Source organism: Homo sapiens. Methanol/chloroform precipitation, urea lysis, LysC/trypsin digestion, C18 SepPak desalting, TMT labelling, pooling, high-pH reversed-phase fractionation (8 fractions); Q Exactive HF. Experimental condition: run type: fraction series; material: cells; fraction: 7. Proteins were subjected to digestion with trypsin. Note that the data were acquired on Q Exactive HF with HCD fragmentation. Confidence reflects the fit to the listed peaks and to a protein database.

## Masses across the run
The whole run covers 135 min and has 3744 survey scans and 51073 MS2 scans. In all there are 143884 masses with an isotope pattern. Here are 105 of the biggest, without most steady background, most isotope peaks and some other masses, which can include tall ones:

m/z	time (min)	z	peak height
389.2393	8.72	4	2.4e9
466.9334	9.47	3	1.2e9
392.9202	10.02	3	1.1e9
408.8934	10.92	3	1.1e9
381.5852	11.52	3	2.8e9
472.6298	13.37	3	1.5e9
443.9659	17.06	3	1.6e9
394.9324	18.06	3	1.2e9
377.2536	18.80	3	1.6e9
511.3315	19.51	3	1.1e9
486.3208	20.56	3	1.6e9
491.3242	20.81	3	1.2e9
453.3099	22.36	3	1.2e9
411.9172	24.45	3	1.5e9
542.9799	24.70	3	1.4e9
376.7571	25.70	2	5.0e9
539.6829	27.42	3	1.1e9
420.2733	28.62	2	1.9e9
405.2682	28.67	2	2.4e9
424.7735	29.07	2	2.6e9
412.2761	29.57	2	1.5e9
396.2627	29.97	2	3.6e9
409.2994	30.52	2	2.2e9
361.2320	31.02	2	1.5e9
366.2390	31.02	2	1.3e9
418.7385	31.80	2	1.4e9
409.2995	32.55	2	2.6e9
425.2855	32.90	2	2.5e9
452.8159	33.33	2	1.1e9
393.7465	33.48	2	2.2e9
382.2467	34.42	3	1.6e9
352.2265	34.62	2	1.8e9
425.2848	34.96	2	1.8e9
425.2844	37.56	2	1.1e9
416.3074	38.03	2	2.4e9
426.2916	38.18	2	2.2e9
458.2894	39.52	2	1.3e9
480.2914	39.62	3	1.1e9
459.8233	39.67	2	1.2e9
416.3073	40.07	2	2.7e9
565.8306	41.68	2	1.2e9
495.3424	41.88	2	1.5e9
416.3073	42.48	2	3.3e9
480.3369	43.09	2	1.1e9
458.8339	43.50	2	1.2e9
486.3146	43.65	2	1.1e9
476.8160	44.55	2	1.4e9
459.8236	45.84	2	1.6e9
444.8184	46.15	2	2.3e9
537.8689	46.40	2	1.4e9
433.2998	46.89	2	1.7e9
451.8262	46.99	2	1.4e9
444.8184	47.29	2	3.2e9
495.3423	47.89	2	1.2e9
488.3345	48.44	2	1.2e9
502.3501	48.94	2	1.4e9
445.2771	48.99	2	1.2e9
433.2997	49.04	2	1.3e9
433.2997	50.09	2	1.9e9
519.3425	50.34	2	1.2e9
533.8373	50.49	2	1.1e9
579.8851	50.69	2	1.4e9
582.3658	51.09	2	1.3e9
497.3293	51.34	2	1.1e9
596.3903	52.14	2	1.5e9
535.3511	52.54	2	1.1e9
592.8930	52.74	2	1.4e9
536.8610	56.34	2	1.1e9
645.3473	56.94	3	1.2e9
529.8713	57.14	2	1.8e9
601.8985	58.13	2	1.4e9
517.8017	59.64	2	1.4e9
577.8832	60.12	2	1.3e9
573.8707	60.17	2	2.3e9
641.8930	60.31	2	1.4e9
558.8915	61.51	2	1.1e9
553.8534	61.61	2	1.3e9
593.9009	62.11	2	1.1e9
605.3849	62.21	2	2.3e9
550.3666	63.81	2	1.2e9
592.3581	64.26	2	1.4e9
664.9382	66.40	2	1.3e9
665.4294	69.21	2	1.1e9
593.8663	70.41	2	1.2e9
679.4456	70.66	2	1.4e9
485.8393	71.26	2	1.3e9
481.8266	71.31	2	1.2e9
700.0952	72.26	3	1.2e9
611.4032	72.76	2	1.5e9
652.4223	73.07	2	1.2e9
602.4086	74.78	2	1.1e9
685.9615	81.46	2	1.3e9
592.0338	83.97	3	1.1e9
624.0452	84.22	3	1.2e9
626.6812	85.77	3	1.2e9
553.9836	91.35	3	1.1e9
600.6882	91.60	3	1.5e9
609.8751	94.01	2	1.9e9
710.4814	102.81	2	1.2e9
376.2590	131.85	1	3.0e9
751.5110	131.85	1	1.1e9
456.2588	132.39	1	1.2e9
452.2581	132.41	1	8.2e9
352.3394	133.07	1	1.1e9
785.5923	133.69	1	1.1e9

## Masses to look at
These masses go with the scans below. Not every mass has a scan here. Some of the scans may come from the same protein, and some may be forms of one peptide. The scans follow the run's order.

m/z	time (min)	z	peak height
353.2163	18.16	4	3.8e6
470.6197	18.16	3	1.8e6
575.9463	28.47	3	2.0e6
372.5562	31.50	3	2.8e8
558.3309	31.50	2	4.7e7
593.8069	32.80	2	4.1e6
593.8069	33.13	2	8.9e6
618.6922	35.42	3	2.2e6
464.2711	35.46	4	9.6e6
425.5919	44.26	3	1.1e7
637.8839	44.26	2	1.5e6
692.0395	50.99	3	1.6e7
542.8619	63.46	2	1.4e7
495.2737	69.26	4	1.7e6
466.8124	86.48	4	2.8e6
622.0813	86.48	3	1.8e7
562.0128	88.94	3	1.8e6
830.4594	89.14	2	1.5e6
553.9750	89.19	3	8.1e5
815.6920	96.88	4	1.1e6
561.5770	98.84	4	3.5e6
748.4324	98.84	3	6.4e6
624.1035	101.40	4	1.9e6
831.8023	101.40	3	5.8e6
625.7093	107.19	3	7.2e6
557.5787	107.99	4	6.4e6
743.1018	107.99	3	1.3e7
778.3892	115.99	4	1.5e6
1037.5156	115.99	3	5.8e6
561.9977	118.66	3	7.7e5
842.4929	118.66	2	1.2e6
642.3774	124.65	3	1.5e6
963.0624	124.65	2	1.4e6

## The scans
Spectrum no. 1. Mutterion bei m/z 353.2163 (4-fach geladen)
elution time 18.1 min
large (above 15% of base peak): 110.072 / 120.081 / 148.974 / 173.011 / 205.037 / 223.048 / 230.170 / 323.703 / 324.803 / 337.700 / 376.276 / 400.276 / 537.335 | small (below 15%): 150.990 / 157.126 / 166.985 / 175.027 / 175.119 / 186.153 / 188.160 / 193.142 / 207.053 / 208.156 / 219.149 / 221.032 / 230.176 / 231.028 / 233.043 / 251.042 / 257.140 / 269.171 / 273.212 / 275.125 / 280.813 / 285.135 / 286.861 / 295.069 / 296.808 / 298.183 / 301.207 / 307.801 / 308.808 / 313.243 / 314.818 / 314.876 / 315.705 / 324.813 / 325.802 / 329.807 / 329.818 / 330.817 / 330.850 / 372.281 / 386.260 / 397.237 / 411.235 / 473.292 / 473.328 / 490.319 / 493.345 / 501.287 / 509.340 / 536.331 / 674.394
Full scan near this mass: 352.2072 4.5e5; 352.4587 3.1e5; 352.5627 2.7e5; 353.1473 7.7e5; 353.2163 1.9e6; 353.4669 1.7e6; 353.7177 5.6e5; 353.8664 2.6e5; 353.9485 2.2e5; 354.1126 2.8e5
Interpreted peaks: 376.276 (y1), 490.319 (y2), 301.207 (b1), 400.276 (b2), 537.335 (b3), 269.171 (b3++), 674.394 (b4), 337.700 (b4++), 411.235 (b5++), 473.292 (y2-NH3), 273.212 (a1), 372.281 (a2), 509.340 (a3), 257.140 (HF-CO internal), 275.125 (HH internal), 285.135 (HF internal), 110.072 (immonium H), 120.081 (immonium F), 230.170 (whole tag)
Candidates:
1) (+229.16)-AVHHFVNK(+229.16)	99%

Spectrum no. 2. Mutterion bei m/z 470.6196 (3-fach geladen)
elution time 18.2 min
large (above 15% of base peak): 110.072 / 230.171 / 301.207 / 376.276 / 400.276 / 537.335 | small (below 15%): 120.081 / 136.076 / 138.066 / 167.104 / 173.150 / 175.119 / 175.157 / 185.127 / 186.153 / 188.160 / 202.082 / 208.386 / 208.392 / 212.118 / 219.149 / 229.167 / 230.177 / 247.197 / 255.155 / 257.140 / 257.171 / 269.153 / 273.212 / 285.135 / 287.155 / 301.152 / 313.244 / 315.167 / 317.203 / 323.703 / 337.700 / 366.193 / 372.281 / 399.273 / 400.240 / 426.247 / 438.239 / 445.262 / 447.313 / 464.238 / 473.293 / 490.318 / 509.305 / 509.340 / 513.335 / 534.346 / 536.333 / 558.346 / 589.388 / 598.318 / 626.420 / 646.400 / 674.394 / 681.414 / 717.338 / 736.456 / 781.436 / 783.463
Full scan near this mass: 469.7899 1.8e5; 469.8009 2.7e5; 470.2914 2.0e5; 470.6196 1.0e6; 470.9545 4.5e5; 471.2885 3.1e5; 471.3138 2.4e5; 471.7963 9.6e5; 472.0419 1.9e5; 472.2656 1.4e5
The same neutral mass as scan 1, at another charge and at about the same time. Shared peaks include scan 1's b1, b2, b3, b4, b4++, y1 and y2.
Interpreted peaks: 376.276 (y1), 490.318 (y2), 589.388 (y3), 736.456 (y4), 301.207 (b1), 400.276 (b2), 537.335 (b3), 674.394 (b4), 337.700 (b4++), 473.293 (y2-NH3), 273.212 (a1), 372.281 (a2), 509.340 (a3), 646.400 (a4), 257.140 (HF-CO internal), 285.135 (HF internal), 110.072 (immonium H), 120.081 (immonium F), 230.171 (whole tag)
Candidates:
1) (+229.16)-AVHHFVNK(+229.16)	99%

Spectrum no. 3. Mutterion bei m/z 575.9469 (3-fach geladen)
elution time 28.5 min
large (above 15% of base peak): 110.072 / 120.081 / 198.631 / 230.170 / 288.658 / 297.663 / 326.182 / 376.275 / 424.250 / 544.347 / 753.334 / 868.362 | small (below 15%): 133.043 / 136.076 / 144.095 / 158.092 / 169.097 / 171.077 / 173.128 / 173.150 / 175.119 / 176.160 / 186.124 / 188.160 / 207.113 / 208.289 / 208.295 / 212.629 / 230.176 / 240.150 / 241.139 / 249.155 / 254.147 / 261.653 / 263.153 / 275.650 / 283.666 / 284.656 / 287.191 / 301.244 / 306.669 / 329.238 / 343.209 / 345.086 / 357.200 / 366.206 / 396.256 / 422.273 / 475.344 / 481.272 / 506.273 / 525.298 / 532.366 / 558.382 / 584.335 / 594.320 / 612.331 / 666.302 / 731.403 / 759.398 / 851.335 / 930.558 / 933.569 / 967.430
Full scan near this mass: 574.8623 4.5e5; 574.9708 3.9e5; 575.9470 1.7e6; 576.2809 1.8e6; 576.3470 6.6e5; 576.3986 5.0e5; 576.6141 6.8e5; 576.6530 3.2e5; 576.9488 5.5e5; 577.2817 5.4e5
Interpreted peaks: 175.119 (y1), 343.209 (y3), 506.273 (y4), 666.302 (y5), 753.334 (y6), 868.362 (y7), 967.430 (y8), 287.191 (b1), 424.250 (b2), 212.629 (b2++), 525.298 (b3), 263.153 (b3++), 612.331 (b4), 306.669 (b4++), 759.398 (b5), 158.092 (y1-NH3), 326.182 (y3-NH3), 851.335 (y7-NH3), 254.147 (b3-H2O++), 594.320 (b4-H2O), 297.663 (b4-H2O++), 396.256 (a2), 584.335 (a4), 731.403 (a5), 169.097 (PA internal), 110.072 (immonium H), 120.081 (immonium F), 133.043 (immonium C(cam)), 136.076 (immonium Y), 230.170 (whole tag)
Candidates:
1) (+229.16)-GHTSFVN(+0.98)SC(+57.02)YPAR	90%

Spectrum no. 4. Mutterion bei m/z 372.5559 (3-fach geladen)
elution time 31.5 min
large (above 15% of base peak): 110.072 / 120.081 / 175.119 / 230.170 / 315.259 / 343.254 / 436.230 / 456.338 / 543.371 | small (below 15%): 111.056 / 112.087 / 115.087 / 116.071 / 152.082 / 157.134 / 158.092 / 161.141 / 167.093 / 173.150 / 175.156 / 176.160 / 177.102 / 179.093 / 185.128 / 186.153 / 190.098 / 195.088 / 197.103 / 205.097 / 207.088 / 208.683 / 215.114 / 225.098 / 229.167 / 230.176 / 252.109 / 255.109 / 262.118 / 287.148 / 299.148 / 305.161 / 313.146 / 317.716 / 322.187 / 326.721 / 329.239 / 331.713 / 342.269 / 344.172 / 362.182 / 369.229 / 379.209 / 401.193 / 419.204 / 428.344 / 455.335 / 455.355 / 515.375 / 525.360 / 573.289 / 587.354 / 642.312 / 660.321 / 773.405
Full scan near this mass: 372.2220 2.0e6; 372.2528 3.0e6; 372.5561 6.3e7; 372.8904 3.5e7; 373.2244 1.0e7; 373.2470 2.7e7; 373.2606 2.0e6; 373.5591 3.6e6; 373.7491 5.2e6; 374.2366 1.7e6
Interpreted peaks: 175.119 (y1), 322.187 (y2), 379.209 (y3), 436.230 (y4), 573.289 (y5), 287.148 (y5++), 660.321 (y6), 773.405 (y7), 343.254 (b1), 456.338 (b2), 543.371 (b3), 369.229 (b5++), 158.092 (y1-NH3), 305.161 (y2-NH3), 362.182 (y3-NH3), 419.204 (y4-NH3), 642.312 (y6-H2O), 525.360 (b3-H2O), 331.713 (b4-H2O++), 315.259 (a1), 428.344 (a2), 515.375 (a3), 167.093 (HG-CO internal), 177.102 (GF-CO internal), 195.088 (HG internal), 197.103 (SH-CO internal), 205.097 (GF internal), 207.088 (SH-H2O internal), 225.098 (SH internal), 252.109 (HGG internal), 262.118 (GGF internal), 110.072 (immonium H), 112.087 (immonium R-NH3), 120.081 (immonium F), 230.170 (whole tag)
Candidates:
1) (+229.16)-ILSHGGFR	99%

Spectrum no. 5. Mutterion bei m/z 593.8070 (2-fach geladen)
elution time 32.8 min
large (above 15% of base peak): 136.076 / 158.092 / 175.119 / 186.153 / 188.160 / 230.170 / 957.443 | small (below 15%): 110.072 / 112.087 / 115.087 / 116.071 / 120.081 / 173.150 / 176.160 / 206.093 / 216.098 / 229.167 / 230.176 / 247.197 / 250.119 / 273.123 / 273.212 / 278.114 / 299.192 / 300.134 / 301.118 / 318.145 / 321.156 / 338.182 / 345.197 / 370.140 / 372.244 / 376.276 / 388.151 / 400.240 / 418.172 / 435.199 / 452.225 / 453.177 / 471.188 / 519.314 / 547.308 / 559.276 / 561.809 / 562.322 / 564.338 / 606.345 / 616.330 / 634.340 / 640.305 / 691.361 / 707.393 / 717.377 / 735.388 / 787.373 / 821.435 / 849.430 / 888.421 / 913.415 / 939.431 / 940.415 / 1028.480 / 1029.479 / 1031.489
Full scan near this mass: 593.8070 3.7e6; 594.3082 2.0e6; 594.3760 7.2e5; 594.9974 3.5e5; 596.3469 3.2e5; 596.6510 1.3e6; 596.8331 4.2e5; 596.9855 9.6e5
Interpreted peaks: 175.119 (y1), 338.182 (y2), 452.225 (y3), 640.305 (y5), 787.373 (y6), 888.421 (y7), 299.192 (b1), 400.240 (b2), 547.308 (b3), 634.340 (b4), 735.388 (b5), 849.430 (b6), 158.092 (y1-NH3), 321.156 (y2-NH3), 435.199 (y3-NH3), 616.330 (b4-H2O), 717.377 (b5-H2O), 372.244 (a2), 519.314 (a3), 606.345 (a4), 707.393 (a5), 821.435 (a6), 112.087 (immonium R-NH3), 120.081 (immonium F), 136.076 (immonium Y), 230.170 (whole tag)
Candidates:
1) (+229.16)-S(-18.01)TFSTNYR	90%

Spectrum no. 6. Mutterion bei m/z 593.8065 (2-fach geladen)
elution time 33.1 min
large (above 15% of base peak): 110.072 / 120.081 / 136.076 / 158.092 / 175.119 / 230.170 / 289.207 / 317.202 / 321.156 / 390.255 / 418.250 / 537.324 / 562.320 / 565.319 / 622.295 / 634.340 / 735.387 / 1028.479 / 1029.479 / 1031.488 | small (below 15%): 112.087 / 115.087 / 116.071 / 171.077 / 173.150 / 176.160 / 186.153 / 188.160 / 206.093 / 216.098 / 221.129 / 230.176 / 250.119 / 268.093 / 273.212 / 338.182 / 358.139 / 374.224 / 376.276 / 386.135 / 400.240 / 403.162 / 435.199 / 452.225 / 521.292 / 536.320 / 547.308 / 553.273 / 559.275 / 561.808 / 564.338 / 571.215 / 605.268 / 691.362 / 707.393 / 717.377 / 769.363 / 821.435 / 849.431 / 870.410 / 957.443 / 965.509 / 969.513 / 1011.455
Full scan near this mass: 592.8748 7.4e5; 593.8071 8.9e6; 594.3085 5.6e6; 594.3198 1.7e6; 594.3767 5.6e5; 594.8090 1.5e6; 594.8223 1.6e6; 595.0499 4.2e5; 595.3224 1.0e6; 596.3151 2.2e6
Same precursor as scan 5 and at about the same time. A modification may sit on another residue here, which would move the fragments between the two sites. The peaks in common include that scan's b4, b5, b6, y1, y2 and y3.
Interpreted peaks: 175.119 (y1), 338.182 (y2), 452.225 (y3), 553.273 (y4), 622.295 (y5), 769.363 (y6), 870.410 (y7), 317.202 (b1), 418.250 (b2), 565.319 (b3), 634.340 (b4), 735.387 (b5), 849.431 (b6), 158.092 (y1-NH3), 321.156 (y2-NH3), 435.199 (y3-NH3), 605.268 (y5-NH3), 400.240 (b2-H2O), 547.308 (b3-H2O), 717.377 (b5-H2O), 289.207 (a1), 390.255 (a2), 537.324 (a3), 707.393 (a5), 821.435 (a6), 171.077 (S(-18.01)T internal), 216.098 (TN internal), 112.087 (immonium R-NH3), 120.081 (immonium F), 136.076 (immonium Y), 230.170 (whole tag)
Candidates:
1) (+229.16)-STFS(-18.01)TNYR	90%

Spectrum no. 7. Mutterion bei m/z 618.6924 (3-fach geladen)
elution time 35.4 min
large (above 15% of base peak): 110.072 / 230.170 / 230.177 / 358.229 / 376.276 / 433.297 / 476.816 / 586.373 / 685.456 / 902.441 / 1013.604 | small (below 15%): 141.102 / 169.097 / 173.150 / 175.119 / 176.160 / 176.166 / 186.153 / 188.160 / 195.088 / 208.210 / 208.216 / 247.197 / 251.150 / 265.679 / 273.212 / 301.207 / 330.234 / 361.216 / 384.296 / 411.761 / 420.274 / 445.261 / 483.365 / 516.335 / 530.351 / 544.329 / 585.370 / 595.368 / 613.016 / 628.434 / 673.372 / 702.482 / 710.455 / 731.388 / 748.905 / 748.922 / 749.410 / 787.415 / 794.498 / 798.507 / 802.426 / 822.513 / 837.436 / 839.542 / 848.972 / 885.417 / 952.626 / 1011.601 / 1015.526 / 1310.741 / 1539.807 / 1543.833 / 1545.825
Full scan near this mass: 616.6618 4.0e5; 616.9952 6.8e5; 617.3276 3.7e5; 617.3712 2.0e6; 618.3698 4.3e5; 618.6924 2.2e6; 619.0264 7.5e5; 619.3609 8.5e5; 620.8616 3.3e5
Interpreted peaks: 376.276 (y1), 702.482 (y4), 839.542 (y5), 420.274 (y5++), 952.626 (y6), 476.816 (y6++), 1310.741 (y9), 748.922 (y11++), 358.229 (b1), 445.261 (b2), 544.329 (b3), 673.372 (b4), 787.415 (b5), 902.441 (b6), 1015.526 (b7), 628.434 (y3-NH3), 685.456 (y4-NH3), 822.513 (y5-NH3), 411.761 (y5-NH3++), 885.417 (b6-NH3), 731.388 (b11-NH3++), 330.234 (a1), 516.335 (a3), 613.016 (p-NH3+++), 195.088 (HG internal), 251.150 (IH internal), 110.072 (immonium H), 230.170 (whole tag)
Candidates:
1) (+229.16)-QSVENDIHGLRK(+229.16)	99%

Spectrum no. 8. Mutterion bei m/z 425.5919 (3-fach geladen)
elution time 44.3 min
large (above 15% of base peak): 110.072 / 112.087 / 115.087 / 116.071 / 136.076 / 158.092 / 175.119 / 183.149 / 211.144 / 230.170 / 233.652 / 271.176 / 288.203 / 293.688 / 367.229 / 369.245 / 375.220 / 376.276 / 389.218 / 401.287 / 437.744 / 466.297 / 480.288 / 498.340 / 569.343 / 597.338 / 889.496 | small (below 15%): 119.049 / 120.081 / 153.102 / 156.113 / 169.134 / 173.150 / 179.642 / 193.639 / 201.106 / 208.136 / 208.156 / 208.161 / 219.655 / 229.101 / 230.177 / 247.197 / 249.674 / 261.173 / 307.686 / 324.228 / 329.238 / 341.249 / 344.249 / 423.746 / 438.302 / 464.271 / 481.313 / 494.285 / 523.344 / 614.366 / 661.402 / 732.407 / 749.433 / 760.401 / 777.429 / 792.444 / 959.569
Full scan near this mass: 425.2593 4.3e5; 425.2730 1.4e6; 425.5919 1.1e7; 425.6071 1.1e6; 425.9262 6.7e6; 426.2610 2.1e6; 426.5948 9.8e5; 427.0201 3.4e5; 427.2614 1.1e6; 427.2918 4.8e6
Interpreted peaks: 175.119 (y1), 288.203 (y2), 401.287 (y3), 498.340 (y4), 249.674 (y4++), 661.402 (y5), 792.444 (y6), 889.496 (y7), 193.639 (b1++), 614.366 (b3), 307.686 (b3++), 777.429 (b4), 389.218 (b4++), 437.744 (b5++), 494.285 (b6++), 158.092 (y1-NH3), 271.176 (y2-NH3), 481.313 (y4-NH3), 466.297 (b2-NH3), 233.652 (b2-NH3++), 597.338 (b3-NH3), 760.401 (b4-NH3), 749.433 (a4), 183.149 (PI-CO internal), 201.106 (PM-CO internal), 211.144 (PI internal), 229.101 (PM internal), 324.228 (PIL internal), 112.087 (immonium R-NH3), 136.076 (immonium Y), 230.170 (whole tag)
Candidates:
1) (+229.16)-RPMYPILR	99%

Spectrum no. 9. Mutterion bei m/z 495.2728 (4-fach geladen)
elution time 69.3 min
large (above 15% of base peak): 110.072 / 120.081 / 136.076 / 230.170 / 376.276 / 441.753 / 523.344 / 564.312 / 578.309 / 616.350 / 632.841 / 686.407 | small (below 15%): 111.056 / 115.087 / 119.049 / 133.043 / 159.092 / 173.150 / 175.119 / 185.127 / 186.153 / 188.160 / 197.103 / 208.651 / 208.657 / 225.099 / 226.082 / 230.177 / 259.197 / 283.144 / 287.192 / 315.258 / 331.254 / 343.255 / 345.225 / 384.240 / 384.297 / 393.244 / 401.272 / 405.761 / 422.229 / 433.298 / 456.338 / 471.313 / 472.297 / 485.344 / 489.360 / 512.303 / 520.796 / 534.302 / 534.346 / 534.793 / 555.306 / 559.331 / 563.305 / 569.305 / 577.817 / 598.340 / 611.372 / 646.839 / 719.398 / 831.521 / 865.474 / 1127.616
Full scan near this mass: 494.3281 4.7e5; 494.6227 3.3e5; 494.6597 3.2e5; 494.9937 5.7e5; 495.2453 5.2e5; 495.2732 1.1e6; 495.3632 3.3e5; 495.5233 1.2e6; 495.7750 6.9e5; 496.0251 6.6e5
Interpreted peaks: 376.276 (y1), 523.344 (y2), 686.407 (y3), 287.192 (b1), 384.240 (b2), 512.303 (b3), 611.372 (b4), 441.753 (b6++), 534.793 (b7++), 578.309 (b8++), 646.839 (b9++), 865.474 (b6-NH3), 569.305 (b8-H2O++), 259.197 (a1), 197.103 (SH-CO internal), 225.099 (SH internal), 110.072 (immonium H), 120.081 (immonium F), 136.076 (immonium Y), 159.092 (immonium W), 230.170 (whole tag)
Candidates:
1) (+229.16)-GPQVRDWSHYFK(+229.16)	99%

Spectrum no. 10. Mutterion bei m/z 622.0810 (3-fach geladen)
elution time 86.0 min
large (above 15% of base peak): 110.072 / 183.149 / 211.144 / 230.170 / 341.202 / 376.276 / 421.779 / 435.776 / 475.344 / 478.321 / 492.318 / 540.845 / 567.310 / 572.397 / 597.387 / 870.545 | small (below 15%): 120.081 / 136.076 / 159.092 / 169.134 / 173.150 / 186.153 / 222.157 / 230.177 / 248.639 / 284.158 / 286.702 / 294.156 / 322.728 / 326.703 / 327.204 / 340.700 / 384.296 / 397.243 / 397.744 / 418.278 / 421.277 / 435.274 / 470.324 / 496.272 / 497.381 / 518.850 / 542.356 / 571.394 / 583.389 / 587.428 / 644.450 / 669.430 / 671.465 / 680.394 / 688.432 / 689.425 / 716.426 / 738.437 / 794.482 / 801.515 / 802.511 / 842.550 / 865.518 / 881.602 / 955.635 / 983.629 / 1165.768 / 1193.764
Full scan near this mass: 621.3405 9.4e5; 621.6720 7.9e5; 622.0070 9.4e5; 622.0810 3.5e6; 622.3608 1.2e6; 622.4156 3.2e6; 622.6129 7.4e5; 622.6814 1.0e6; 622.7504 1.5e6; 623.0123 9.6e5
Interpreted peaks: 376.276 (y1), 475.344 (y2), 572.397 (y3), 286.702 (y3++), 671.465 (y4), 881.602 (y6), 587.428 (b1), 644.450 (b2), 322.728 (b2++), 870.545 (b4), 435.776 (b4++), 983.629 (b5), 492.318 (b5++), 540.845 (b6++), 1193.764 (b7), 597.387 (b7++), 842.550 (a4), 955.635 (a5), 1165.768 (a7), 183.149 (LP-CO internal), 211.144 (LP internal), 230.170 (whole tag)
Candidates:
1) (+229.16)-K(+229.16)GPELPLVPVK(+229.16)	99%

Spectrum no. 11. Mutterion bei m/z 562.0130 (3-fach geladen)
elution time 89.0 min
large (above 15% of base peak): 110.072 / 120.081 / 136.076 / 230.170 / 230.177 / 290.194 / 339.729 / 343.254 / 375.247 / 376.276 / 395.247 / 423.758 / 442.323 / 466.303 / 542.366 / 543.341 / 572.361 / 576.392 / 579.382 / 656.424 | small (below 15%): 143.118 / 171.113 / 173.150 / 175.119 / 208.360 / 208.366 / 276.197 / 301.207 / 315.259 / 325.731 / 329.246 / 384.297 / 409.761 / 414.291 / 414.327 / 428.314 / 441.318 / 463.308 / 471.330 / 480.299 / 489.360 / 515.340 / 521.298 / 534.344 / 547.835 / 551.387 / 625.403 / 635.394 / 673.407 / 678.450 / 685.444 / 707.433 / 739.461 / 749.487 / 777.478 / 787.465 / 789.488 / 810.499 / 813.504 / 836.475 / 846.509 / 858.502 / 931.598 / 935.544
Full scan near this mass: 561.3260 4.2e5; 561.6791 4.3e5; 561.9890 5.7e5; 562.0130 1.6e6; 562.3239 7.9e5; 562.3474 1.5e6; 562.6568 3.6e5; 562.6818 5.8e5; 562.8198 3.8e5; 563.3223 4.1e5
Interpreted peaks: 376.276 (y1), 489.360 (y2), 576.392 (y3), 707.433 (y4), 836.475 (y5), 935.544 (y6), 343.254 (b1), 442.323 (b2), 579.382 (b3), 290.194 (b3++), 678.450 (b4), 339.729 (b4++), 749.487 (b5), 375.247 (b5++), 480.299 (b7-H2O++), 315.259 (a1), 414.327 (a2), 551.387 (a3), 143.118 (VA-CO internal), 171.113 (VA internal), 110.072 (immonium H), 230.170 (whole tag)
Candidates:
1) (+229.16)-LVHVAVEMSLK(+229.16)	99%

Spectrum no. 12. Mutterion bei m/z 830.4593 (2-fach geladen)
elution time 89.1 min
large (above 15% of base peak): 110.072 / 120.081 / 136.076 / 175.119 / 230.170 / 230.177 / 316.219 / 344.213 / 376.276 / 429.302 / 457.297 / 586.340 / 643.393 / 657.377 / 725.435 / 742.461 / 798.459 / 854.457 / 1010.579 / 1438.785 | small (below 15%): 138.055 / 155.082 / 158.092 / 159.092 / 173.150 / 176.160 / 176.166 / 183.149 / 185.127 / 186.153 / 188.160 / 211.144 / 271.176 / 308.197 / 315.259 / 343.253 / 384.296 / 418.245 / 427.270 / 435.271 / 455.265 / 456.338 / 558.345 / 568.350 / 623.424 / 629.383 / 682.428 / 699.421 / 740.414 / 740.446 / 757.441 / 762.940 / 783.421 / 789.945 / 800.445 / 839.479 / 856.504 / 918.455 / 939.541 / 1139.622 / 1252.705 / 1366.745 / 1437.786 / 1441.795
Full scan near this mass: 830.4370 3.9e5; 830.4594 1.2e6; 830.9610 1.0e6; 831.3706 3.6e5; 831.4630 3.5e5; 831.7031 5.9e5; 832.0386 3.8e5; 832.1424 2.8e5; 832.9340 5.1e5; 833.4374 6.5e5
Interpreted peaks: 175.119 (y1), 435.271 (y3), 742.461 (y6), 856.504 (y7), 344.213 (b1), 457.297 (b2), 586.340 (b3), 657.377 (b4), 918.455 (b6), 158.092 (y1-NH3), 271.176 (y2-NH3), 418.245 (y3-NH3), 725.435 (y6-NH3), 839.479 (y7-NH3), 939.541 (y8-CH4SO), 1010.579 (y9-CH4SO), 1139.622 (y10-CH4SO), 1252.705 (y11-CH4SO), 740.414 (b5-CH4SO), 854.457 (b6-CH4SO), 316.219 (a1), 429.302 (a2), 558.345 (a3), 629.383 (a4), 798.459 (p-CH4SO++), 308.197 (PPL internal), 455.265 (PPLF internal), 568.350 (PPLFL internal), 120.081 (immonium F), 230.170 (whole tag)
Candidates:
1) (+229.16)-NLEAM(+15.99)NPPLFLR	99%

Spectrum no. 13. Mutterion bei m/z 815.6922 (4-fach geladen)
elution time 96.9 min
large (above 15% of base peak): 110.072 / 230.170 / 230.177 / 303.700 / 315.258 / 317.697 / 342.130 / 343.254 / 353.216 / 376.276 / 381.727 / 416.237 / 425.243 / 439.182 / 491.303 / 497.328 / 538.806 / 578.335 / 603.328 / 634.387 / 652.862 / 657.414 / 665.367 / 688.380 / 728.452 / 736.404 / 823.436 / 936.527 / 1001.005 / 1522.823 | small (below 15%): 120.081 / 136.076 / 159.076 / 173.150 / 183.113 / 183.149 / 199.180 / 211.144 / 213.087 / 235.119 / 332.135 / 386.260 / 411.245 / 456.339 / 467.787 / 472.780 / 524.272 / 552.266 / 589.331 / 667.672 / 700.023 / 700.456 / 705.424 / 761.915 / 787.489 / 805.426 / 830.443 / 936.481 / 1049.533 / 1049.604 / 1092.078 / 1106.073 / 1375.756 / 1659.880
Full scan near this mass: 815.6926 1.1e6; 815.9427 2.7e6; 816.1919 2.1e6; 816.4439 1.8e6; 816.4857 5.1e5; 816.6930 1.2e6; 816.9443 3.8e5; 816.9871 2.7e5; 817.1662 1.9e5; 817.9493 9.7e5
Interpreted peaks: 376.276 (y1), 491.303 (y2), 578.335 (y3), 665.367 (y4), 736.404 (y5), 823.436 (y6), 936.527 (y7), 1049.604 (y8), 343.254 (b1), 497.328 (b3), 634.387 (b4), 317.697 (b4++), 705.424 (b5), 353.216 (b5++), 381.727 (b6++), 425.243 (b7++), 538.806 (b9++), 603.328 (b10++), 652.862 (b11++), 1375.756 (b12), 688.380 (b12++), 1522.823 (b13), 761.915 (b13++), 1659.880 (b14), 830.443 (b14++), 936.481 (b16++), 1001.005 (b17++), 667.672 (b17+++), 1049.533 (b18++), 700.023 (b18+++), 1106.073 (b19++), 805.426 (y6-H2O), 416.237 (b7-H2O++), 472.780 (b8-H2O++), 315.258 (a1), 159.076 (SA internal), 183.149 (PI-CO internal), 211.144 (PI internal), 213.087 (PD internal), 235.119 (HP internal), 342.130 (PDE internal), 439.182 (PDEP internal), 552.266 (PDEPI internal), 110.072 (immonium H), 120.081 (immonium F), 230.170 (whole tag)
Candidates:
1) (+229.16)-LPGHAGSINEVAFHPDEPIIISASSDK(+229.16)	99%

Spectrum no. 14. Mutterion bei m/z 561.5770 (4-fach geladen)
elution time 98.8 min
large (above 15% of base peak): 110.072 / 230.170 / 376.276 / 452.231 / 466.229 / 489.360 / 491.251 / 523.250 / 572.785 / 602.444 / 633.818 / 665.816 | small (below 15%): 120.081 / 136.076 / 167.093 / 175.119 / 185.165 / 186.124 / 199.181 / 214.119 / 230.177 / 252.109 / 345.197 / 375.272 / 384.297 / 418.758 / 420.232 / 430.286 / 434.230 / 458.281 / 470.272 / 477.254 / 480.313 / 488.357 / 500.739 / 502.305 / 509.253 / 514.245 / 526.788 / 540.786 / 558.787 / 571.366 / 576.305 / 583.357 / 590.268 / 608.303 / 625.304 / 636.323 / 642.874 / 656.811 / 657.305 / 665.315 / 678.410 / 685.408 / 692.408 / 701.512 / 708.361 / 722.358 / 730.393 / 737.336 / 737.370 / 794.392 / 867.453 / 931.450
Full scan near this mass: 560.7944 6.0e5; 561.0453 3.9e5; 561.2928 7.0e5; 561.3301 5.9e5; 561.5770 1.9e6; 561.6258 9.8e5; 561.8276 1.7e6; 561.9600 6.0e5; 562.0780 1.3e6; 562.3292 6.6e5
Interpreted peaks: 376.276 (y1), 489.360 (y2), 602.444 (y3), 701.512 (y4), 636.323 (b4), 737.370 (b5), 794.392 (b6), 931.450 (b7), 466.229 (b7++), 523.250 (b8++), 572.785 (b9++), 608.303 (b10++), 665.816 (b11++), 722.358 (b12++), 730.393 (b6-CH4SO), 867.453 (b7-CH4SO), 514.245 (b8-H2O++), 656.811 (b11-H2O++), 657.305 (b11-NH3++), 186.124 (NV-CO internal), 214.119 (NV internal), 252.109 (HN internal), 110.072 (immonium H), 230.170 (whole tag)
Candidates:
1) (+229.16)-GTM(+15.99)TTGHNVADLVVILK(+229.16)	99%

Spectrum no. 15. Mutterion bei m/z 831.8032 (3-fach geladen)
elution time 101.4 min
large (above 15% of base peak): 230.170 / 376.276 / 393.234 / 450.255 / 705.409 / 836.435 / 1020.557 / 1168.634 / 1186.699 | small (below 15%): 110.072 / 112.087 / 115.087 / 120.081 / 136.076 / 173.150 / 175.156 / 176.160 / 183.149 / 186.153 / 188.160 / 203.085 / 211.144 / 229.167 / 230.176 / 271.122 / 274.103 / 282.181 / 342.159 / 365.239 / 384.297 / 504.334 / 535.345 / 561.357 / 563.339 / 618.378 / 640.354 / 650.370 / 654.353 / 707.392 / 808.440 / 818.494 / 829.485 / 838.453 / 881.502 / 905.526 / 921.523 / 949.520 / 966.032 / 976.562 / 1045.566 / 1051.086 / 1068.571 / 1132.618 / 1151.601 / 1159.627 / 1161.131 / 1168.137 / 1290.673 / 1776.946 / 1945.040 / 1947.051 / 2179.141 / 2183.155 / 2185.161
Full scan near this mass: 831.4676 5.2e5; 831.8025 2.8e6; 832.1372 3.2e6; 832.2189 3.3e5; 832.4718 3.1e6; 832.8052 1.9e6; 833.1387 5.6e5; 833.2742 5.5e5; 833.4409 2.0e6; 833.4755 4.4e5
Interpreted peaks: 376.276 (y1), 504.334 (y2), 561.357 (y3), 618.378 (y4), 705.409 (y5), 818.494 (y6), 905.526 (y7), 976.562 (y8), 1186.699 (y10), 829.485 (y14++), 966.032 (y17++), 1051.086 (y19++), 393.234 (b1), 450.255 (b2), 563.339 (b3), 650.370 (b4), 707.392 (b5), 836.435 (b6), 949.520 (b7), 1020.557 (b8), 1151.601 (b9), 654.353 (b10++), 838.453 (b14++), 1290.673 (b10-NH3), 365.239 (a1), 535.345 (a3), 808.440 (a6), 921.523 (a7), 183.149 (PL-CO internal), 203.085 (AM internal), 211.144 (PL internal), 274.103 (SGE internal), 282.181 (PLA internal), 112.087 (immonium R-NH3), 136.076 (immonium Y), 230.170 (whole tag)
Candidates:
1) (+229.16)-YGISGELAMRPLASLSGGQK(+229.16)	99%

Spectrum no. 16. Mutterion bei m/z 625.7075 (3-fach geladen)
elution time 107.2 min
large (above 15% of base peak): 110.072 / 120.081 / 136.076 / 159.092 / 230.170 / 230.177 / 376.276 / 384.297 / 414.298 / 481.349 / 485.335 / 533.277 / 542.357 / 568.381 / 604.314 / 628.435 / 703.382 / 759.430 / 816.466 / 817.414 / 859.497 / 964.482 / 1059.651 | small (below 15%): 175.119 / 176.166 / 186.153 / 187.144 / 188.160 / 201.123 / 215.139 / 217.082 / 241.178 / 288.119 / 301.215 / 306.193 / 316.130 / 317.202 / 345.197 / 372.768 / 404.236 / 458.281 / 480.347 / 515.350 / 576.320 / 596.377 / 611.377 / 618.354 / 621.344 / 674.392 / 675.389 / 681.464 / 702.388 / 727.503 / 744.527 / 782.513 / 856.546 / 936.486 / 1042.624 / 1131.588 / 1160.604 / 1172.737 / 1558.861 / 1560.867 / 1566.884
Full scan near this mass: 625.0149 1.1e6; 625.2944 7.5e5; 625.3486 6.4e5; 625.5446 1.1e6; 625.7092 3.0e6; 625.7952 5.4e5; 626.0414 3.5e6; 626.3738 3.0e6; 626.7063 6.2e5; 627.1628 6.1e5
Interpreted peaks: 376.276 (y1), 744.527 (y4), 372.768 (y4++), 1059.651 (y6), 1172.737 (y7), 317.202 (b1), 404.236 (b2), 533.277 (b3), 604.314 (b4), 703.382 (b5), 816.466 (b6), 1131.588 (b8), 515.350 (y2-NH3), 628.435 (y3-NH3), 727.503 (y4-NH3), 856.546 (y5-NH3), 1042.624 (y6-NH3), 576.320 (a4), 675.389 (a5), 288.119 (SEA internal), 159.092 (immonium W), 230.170 (whole tag)
Candidates:
1) (+229.16)-SSEAVIWEVLRK(+229.16)	99%

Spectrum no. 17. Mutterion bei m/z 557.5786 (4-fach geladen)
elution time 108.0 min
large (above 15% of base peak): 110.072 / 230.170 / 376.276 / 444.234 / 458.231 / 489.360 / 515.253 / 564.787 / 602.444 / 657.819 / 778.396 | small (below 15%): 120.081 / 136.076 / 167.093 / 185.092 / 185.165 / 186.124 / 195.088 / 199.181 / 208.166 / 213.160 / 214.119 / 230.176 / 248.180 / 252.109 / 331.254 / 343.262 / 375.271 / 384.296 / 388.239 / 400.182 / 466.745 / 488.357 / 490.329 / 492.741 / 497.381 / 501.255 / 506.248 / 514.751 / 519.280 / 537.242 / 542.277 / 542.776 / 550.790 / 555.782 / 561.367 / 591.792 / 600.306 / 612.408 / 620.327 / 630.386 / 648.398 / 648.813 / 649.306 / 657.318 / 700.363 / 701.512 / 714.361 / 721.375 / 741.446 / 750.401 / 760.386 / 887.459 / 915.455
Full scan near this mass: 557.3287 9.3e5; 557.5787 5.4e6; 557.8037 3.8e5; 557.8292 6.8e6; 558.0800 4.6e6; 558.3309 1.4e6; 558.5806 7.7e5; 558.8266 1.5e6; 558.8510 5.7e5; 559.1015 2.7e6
Relative to scan 14, this peptide measures about 15.99 Da lighter. The peaks in common include that scan's y1, y2, y3 and y4. Moved by the same mass, divided by the ion's charge: scan 14's b4 to 620.327, b5 to 721.375, b6 to 778.396, b7 to 915.455, b7++ to 458.231.
Interpreted peaks: 376.276 (y1), 489.360 (y2), 602.444 (y3), 701.512 (y4), 388.239 (b2), 519.280 (b3), 620.327 (b4), 721.375 (b5), 778.396 (b6), 915.455 (b7), 458.231 (b7++), 515.253 (b8++), 564.787 (b9++), 600.306 (b10++), 657.819 (b11++), 714.361 (b12++), 760.386 (b6-H2O), 506.248 (b8-H2O++), 555.782 (b9-H2O++), 591.792 (b10-NH3++), 648.813 (b11-H2O++), 649.306 (b11-NH3++), 750.401 (a6), 887.459 (a7), 167.093 (GH-CO internal), 185.165 (LV-CO internal), 186.124 (NV-CO internal), 195.088 (GH internal), 213.160 (LV internal), 214.119 (NV internal), 252.109 (HN internal), 400.182 (NVAD internal), 110.072 (immonium H), 230.170 (whole tag)
Candidates:
1) (+229.16)-GTMTTGHNVADLVVILK(+229.16)	99%

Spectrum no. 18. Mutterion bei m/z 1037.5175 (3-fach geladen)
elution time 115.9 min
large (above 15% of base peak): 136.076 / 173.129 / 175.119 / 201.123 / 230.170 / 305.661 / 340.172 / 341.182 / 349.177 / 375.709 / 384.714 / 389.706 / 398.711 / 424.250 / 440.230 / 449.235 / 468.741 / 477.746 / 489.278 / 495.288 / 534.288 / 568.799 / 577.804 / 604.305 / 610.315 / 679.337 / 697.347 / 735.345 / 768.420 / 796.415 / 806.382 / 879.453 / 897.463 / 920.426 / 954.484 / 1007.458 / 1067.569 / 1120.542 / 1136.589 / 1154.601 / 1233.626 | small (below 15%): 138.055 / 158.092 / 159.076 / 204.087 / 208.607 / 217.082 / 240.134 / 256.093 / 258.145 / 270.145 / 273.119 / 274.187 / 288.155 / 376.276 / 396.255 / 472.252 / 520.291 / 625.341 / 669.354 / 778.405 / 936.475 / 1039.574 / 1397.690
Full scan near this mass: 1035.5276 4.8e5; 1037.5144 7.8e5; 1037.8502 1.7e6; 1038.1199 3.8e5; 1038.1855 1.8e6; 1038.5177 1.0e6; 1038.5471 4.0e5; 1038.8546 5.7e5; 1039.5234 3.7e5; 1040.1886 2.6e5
Interpreted peaks: 175.119 (y1), 274.187 (y2), 489.278 (y4), 604.305 (y5), 735.345 (y6), 806.382 (y7), 920.426 (y8), 1007.458 (y9), 1120.542 (y10), 1233.626 (y11), 424.250 (b2), 495.288 (b3), 610.315 (b4), 305.661 (b4++), 697.347 (b5), 349.177 (b5++), 796.415 (b6), 398.711 (b6++), 897.463 (b7), 449.235 (b7++), 954.484 (b8), 477.746 (b8++), 1067.569 (b9), 534.288 (b9++), 1154.601 (b10), 577.804 (b10++), 158.092 (y1-NH3), 472.252 (y4-NH3), 679.337 (b5-H2O), 340.172 (b5-H2O++), 778.405 (b6-H2O), 389.706 (b6-H2O++), 879.453 (b7-H2O), 440.230 (b7-H2O++), 936.475 (b8-H2O), 468.741 (b8-H2O++), 1136.589 (b10-H2O), 568.799 (b10-H2O++), 625.341 (b11-H2O++), 396.255 (a2), 669.354 (a5), 768.420 (a6), 1039.574 (a9), 159.076 (TG internal), 173.129 (VT-CO internal), 201.123 (VT internal), 217.082 (SE internal), 240.134 (VTG-H2O internal), 258.145 (VTG internal), 270.145 (SVT-H2O internal), 273.119 (SNA internal), 288.155 (SVT internal), 136.076 (immonium Y), 230.170 (whole tag)
Candidates:
1) (+229.16)-GHADSVTGLSLSSEGSYLLSNAMDNTVR	99%

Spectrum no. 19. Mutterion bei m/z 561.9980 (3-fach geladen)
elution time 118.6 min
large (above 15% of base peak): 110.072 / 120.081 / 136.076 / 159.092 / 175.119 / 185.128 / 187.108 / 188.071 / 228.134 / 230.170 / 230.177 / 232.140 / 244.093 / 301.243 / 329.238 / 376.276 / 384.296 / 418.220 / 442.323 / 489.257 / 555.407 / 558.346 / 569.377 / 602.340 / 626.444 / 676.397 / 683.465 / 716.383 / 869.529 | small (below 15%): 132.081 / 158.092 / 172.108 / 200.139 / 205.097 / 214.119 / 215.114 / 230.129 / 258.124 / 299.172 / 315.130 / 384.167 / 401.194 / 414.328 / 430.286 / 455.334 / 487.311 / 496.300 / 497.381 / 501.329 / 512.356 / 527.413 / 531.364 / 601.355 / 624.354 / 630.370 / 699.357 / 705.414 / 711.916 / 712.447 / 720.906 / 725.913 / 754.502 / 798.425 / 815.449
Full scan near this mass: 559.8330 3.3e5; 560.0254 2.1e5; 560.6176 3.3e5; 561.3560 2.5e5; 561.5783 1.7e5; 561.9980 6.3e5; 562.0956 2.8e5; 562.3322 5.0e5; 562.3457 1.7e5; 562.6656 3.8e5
Interpreted peaks: 175.119 (y1), 232.140 (y2), 418.220 (y3), 489.257 (y4), 602.340 (y5), 716.383 (y6), 815.449 (y7), 329.238 (b1), 442.323 (b2), 555.407 (b3), 626.444 (b4), 683.465 (b5), 754.502 (b6), 869.529 (b7), 158.092 (y1-NH3), 215.114 (y2-NH3), 401.194 (y3-NH3), 699.357 (y6-NH3), 798.425 (y7-NH3), 301.243 (a1), 414.328 (a2), 527.413 (a3), 185.128 (LA internal), 200.139 (NL-CO internal), 214.119 (VN internal), 228.134 (NL internal), 230.129 (AW-CO internal), 244.093 (GAD internal), 258.124 (AW internal), 299.172 (NLA internal), 315.130 (AGAD internal), 159.092 (immonium W), 230.170 (whole tag)
Candidates:
1) (+229.16)-VLLAGADVNLAWGR	99%

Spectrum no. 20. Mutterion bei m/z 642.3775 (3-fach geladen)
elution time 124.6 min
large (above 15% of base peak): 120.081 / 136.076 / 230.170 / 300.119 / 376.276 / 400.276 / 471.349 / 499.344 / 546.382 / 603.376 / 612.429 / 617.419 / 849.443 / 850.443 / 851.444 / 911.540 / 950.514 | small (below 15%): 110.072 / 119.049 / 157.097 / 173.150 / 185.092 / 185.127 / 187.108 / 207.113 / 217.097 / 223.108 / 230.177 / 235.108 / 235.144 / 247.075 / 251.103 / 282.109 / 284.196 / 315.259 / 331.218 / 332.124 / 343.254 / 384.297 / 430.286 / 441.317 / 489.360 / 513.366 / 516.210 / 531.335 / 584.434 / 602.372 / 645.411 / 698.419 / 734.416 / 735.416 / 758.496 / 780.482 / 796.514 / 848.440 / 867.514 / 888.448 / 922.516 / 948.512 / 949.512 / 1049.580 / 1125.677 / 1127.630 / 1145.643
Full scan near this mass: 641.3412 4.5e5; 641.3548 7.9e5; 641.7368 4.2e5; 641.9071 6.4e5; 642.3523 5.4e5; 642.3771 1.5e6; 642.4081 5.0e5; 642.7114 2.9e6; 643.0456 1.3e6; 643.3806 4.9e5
Interpreted peaks: 376.276 (y1), 489.360 (y2), 546.382 (y3), 617.419 (y4), 780.482 (y5), 867.514 (y6), 343.254 (b1), 400.276 (b2), 499.344 (b3), 612.429 (b4), 796.514 (b6), 911.540 (b7), 1145.643 (b9), 1127.630 (b9-H2O), 315.259 (a1), 471.349 (a3), 584.434 (a4), 157.097 (GV internal), 185.092 (PS internal), 207.113 (FS-CO internal), 217.097 (FS-H2O internal), 223.108 (SY-CO internal), 235.108 (FS internal), 251.103 (SY internal), 282.109 (PSD-H2O internal), 300.119 (PSD internal), 120.081 (immonium F), 136.076 (immonium Y), 230.170 (whole tag)
Candidates:
1) (+229.16)-LGVIPSDFSYAGLK(+229.16)	99%

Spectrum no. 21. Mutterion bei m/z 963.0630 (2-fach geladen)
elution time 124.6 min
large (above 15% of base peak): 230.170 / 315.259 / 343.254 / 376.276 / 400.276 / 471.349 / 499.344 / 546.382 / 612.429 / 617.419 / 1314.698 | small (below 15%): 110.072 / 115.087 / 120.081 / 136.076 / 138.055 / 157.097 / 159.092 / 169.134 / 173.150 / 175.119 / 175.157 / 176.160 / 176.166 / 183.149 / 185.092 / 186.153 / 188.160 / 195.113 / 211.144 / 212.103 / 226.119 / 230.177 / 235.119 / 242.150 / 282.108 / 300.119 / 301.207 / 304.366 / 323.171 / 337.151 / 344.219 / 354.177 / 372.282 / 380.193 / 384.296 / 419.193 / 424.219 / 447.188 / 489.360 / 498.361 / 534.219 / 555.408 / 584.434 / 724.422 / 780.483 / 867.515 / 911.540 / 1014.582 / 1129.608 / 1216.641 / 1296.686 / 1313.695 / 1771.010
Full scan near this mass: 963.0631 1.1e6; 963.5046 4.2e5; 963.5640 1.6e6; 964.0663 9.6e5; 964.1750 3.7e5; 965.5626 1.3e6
The same neutral mass as scan 20, at another charge and at about the same time. The peaks in common include scan 20's b4, b7, y1, y2, y3, y4, y5 and y6.
Interpreted peaks: 376.276 (y1), 489.360 (y2), 546.382 (y3), 617.419 (y4), 780.483 (y5), 867.515 (y6), 1014.582 (y7), 1129.608 (y8), 1216.641 (y9), 1313.695 (y10), 343.254 (b1), 400.276 (b2), 499.344 (b3), 612.429 (b4), 911.540 (b7), 315.259 (a1), 372.282 (a2), 471.349 (a3), 584.434 (a4), 157.097 (GV internal), 183.149 (IP-CO internal), 185.092 (PS internal), 211.144 (IP internal), 242.150 (AGL internal), 282.108 (PSD-H2O internal), 300.119 (PSD internal), 447.188 (PSDF internal), 534.219 (PSDFS internal), 120.081 (immonium F), 136.076 (immonium Y), 230.170 (whole tag), 1314.698 (y10 isotope)
Candidates:
1) (+229.16)-LGVIPSDFSYAGLK(+229.16)	99%

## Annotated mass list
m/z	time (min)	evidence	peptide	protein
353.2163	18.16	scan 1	(+229.16)-AVHHFVNK(+229.16)	PUS7L
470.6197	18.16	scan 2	(+229.16)-AVHHFVNK(+229.16)	PUS7L
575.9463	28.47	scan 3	(+229.16)-GHTSFVN(+0.98)SC(+57.02)YPAR	SNRNP40
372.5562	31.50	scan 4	(+229.16)-ILSHGGFR	ILF2
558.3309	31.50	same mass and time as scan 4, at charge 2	(+229.16)-ILSHGGFR	ILF2
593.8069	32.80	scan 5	(+229.16)-S(-18.01)TFSTNYR	KRT18 (or a close relative)
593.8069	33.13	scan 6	(+229.16)-STFS(-18.01)TNYR	KRT18 (or a close relative)
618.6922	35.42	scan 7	(+229.16)-QSVENDIHGLRK(+229.16)	KRT18 (or a close relative)
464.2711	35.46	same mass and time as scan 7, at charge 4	(+229.16)-QSVENDIHGLRK(+229.16)	KRT18 (or a close relative)
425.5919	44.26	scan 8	(+229.16)-RPMYPILR	UBE4A
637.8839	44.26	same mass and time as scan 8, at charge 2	(+229.16)-RPMYPILR	UBE4A
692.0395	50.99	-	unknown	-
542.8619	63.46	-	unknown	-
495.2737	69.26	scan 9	(+229.16)-GPQVRDWSHYFK(+229.16)	KRT18 (or a close relative)
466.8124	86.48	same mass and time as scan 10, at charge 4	(+229.16)-K(+229.16)GPELPLVPVK(+229.16)	SNRNP40
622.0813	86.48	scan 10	(+229.16)-K(+229.16)GPELPLVPVK(+229.16)	SNRNP40
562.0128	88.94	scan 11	(+229.16)-LVHVAVEMSLK(+229.16)	DDX54
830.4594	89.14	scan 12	(+229.16)-NLEAM(+15.99)NPPLFLR	UBE4A
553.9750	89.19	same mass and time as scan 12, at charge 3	(+229.16)-NLEAM(+15.99)NPPLFLR	UBE4A
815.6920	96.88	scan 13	(+229.16)-LPGHAGSINEVAFHPDEPIIISASSDK(+229.16)	SNRNP40
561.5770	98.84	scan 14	(+229.16)-GTM(+15.99)TTGHNVADLVVILK(+229.16)	ILF2
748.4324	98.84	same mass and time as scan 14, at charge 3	(+229.16)-GTM(+15.99)TTGHNVADLVVILK(+229.16)	ILF2
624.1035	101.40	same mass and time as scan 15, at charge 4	(+229.16)-YGISGELAMRPLASLSGGQK(+229.16)	ABCF3
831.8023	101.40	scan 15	(+229.16)-YGISGELAMRPLASLSGGQK(+229.16)	ABCF3
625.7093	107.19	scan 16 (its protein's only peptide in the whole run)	(+229.16)-SSEAVIWEVLRK(+229.16)	MAGED2 (rests on one peptide)
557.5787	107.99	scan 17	(+229.16)-GTMTTGHNVADLVVILK(+229.16)	ILF2
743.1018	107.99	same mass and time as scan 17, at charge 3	(+229.16)-GTMTTGHNVADLVVILK(+229.16)	ILF2
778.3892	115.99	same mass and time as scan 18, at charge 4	(+229.16)-GHADSVTGLSLSSEGSYLLSNAMDNTVR	SNRNP40
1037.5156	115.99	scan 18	(+229.16)-GHADSVTGLSLSSEGSYLLSNAMDNTVR	SNRNP40
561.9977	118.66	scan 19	(+229.16)-VLLAGADVNLAWGR	ABCF3
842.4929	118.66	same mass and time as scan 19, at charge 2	(+229.16)-VLLAGADVNLAWGR	ABCF3
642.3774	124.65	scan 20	(+229.16)-LGVIPSDFSYAGLK(+229.16)	PUS7L
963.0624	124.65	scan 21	(+229.16)-LGVIPSDFSYAGLK(+229.16)	PUS7L

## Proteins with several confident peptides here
- Scans 1, 2, 20 and 21: 2 peptides of Pseudouridylate synthase PUS7L (PUS7L, Q9H0K6). These scans cover residues 244-251 and 325-338 of its 701 residues.
- Scans 3, 10, 13 and 18: 4 peptides of U5 small nuclear ribonucleoprotein 40 kDa protein (SNRNP40, Q96DI7). These scans cover residues 8-18, 149-161, 233-260 and 323-349 of its 357 residues.
- Scans 4, 14 and 17: 2 peptides of Interleukin enhancer-binding factor 2 (ILF2, Q12905). These scans cover residues 111-127 and 320-327 of its 390 residues.
- Scans 5, 6, 7 and 9: 3 peptides of Keratin, type I cytoskeletal 18 (KRT18, P05783). These scans cover residues 7-14, 120-131 and 176-187 of its 430 residues.
- Scans 8 and 12: 2 peptides of Ubiquitin conjugation factor E4 A (UBE4A, Q14139). These scans cover residues 746-753 and 775-786 of its 1066 residues.
- Scans 15 and 19: 2 peptides of ATP-binding cassette sub-family F member 3 (ABCF3, Q9NUQ8). These scans cover residues 191-204 and 597-616 of its 709 residues.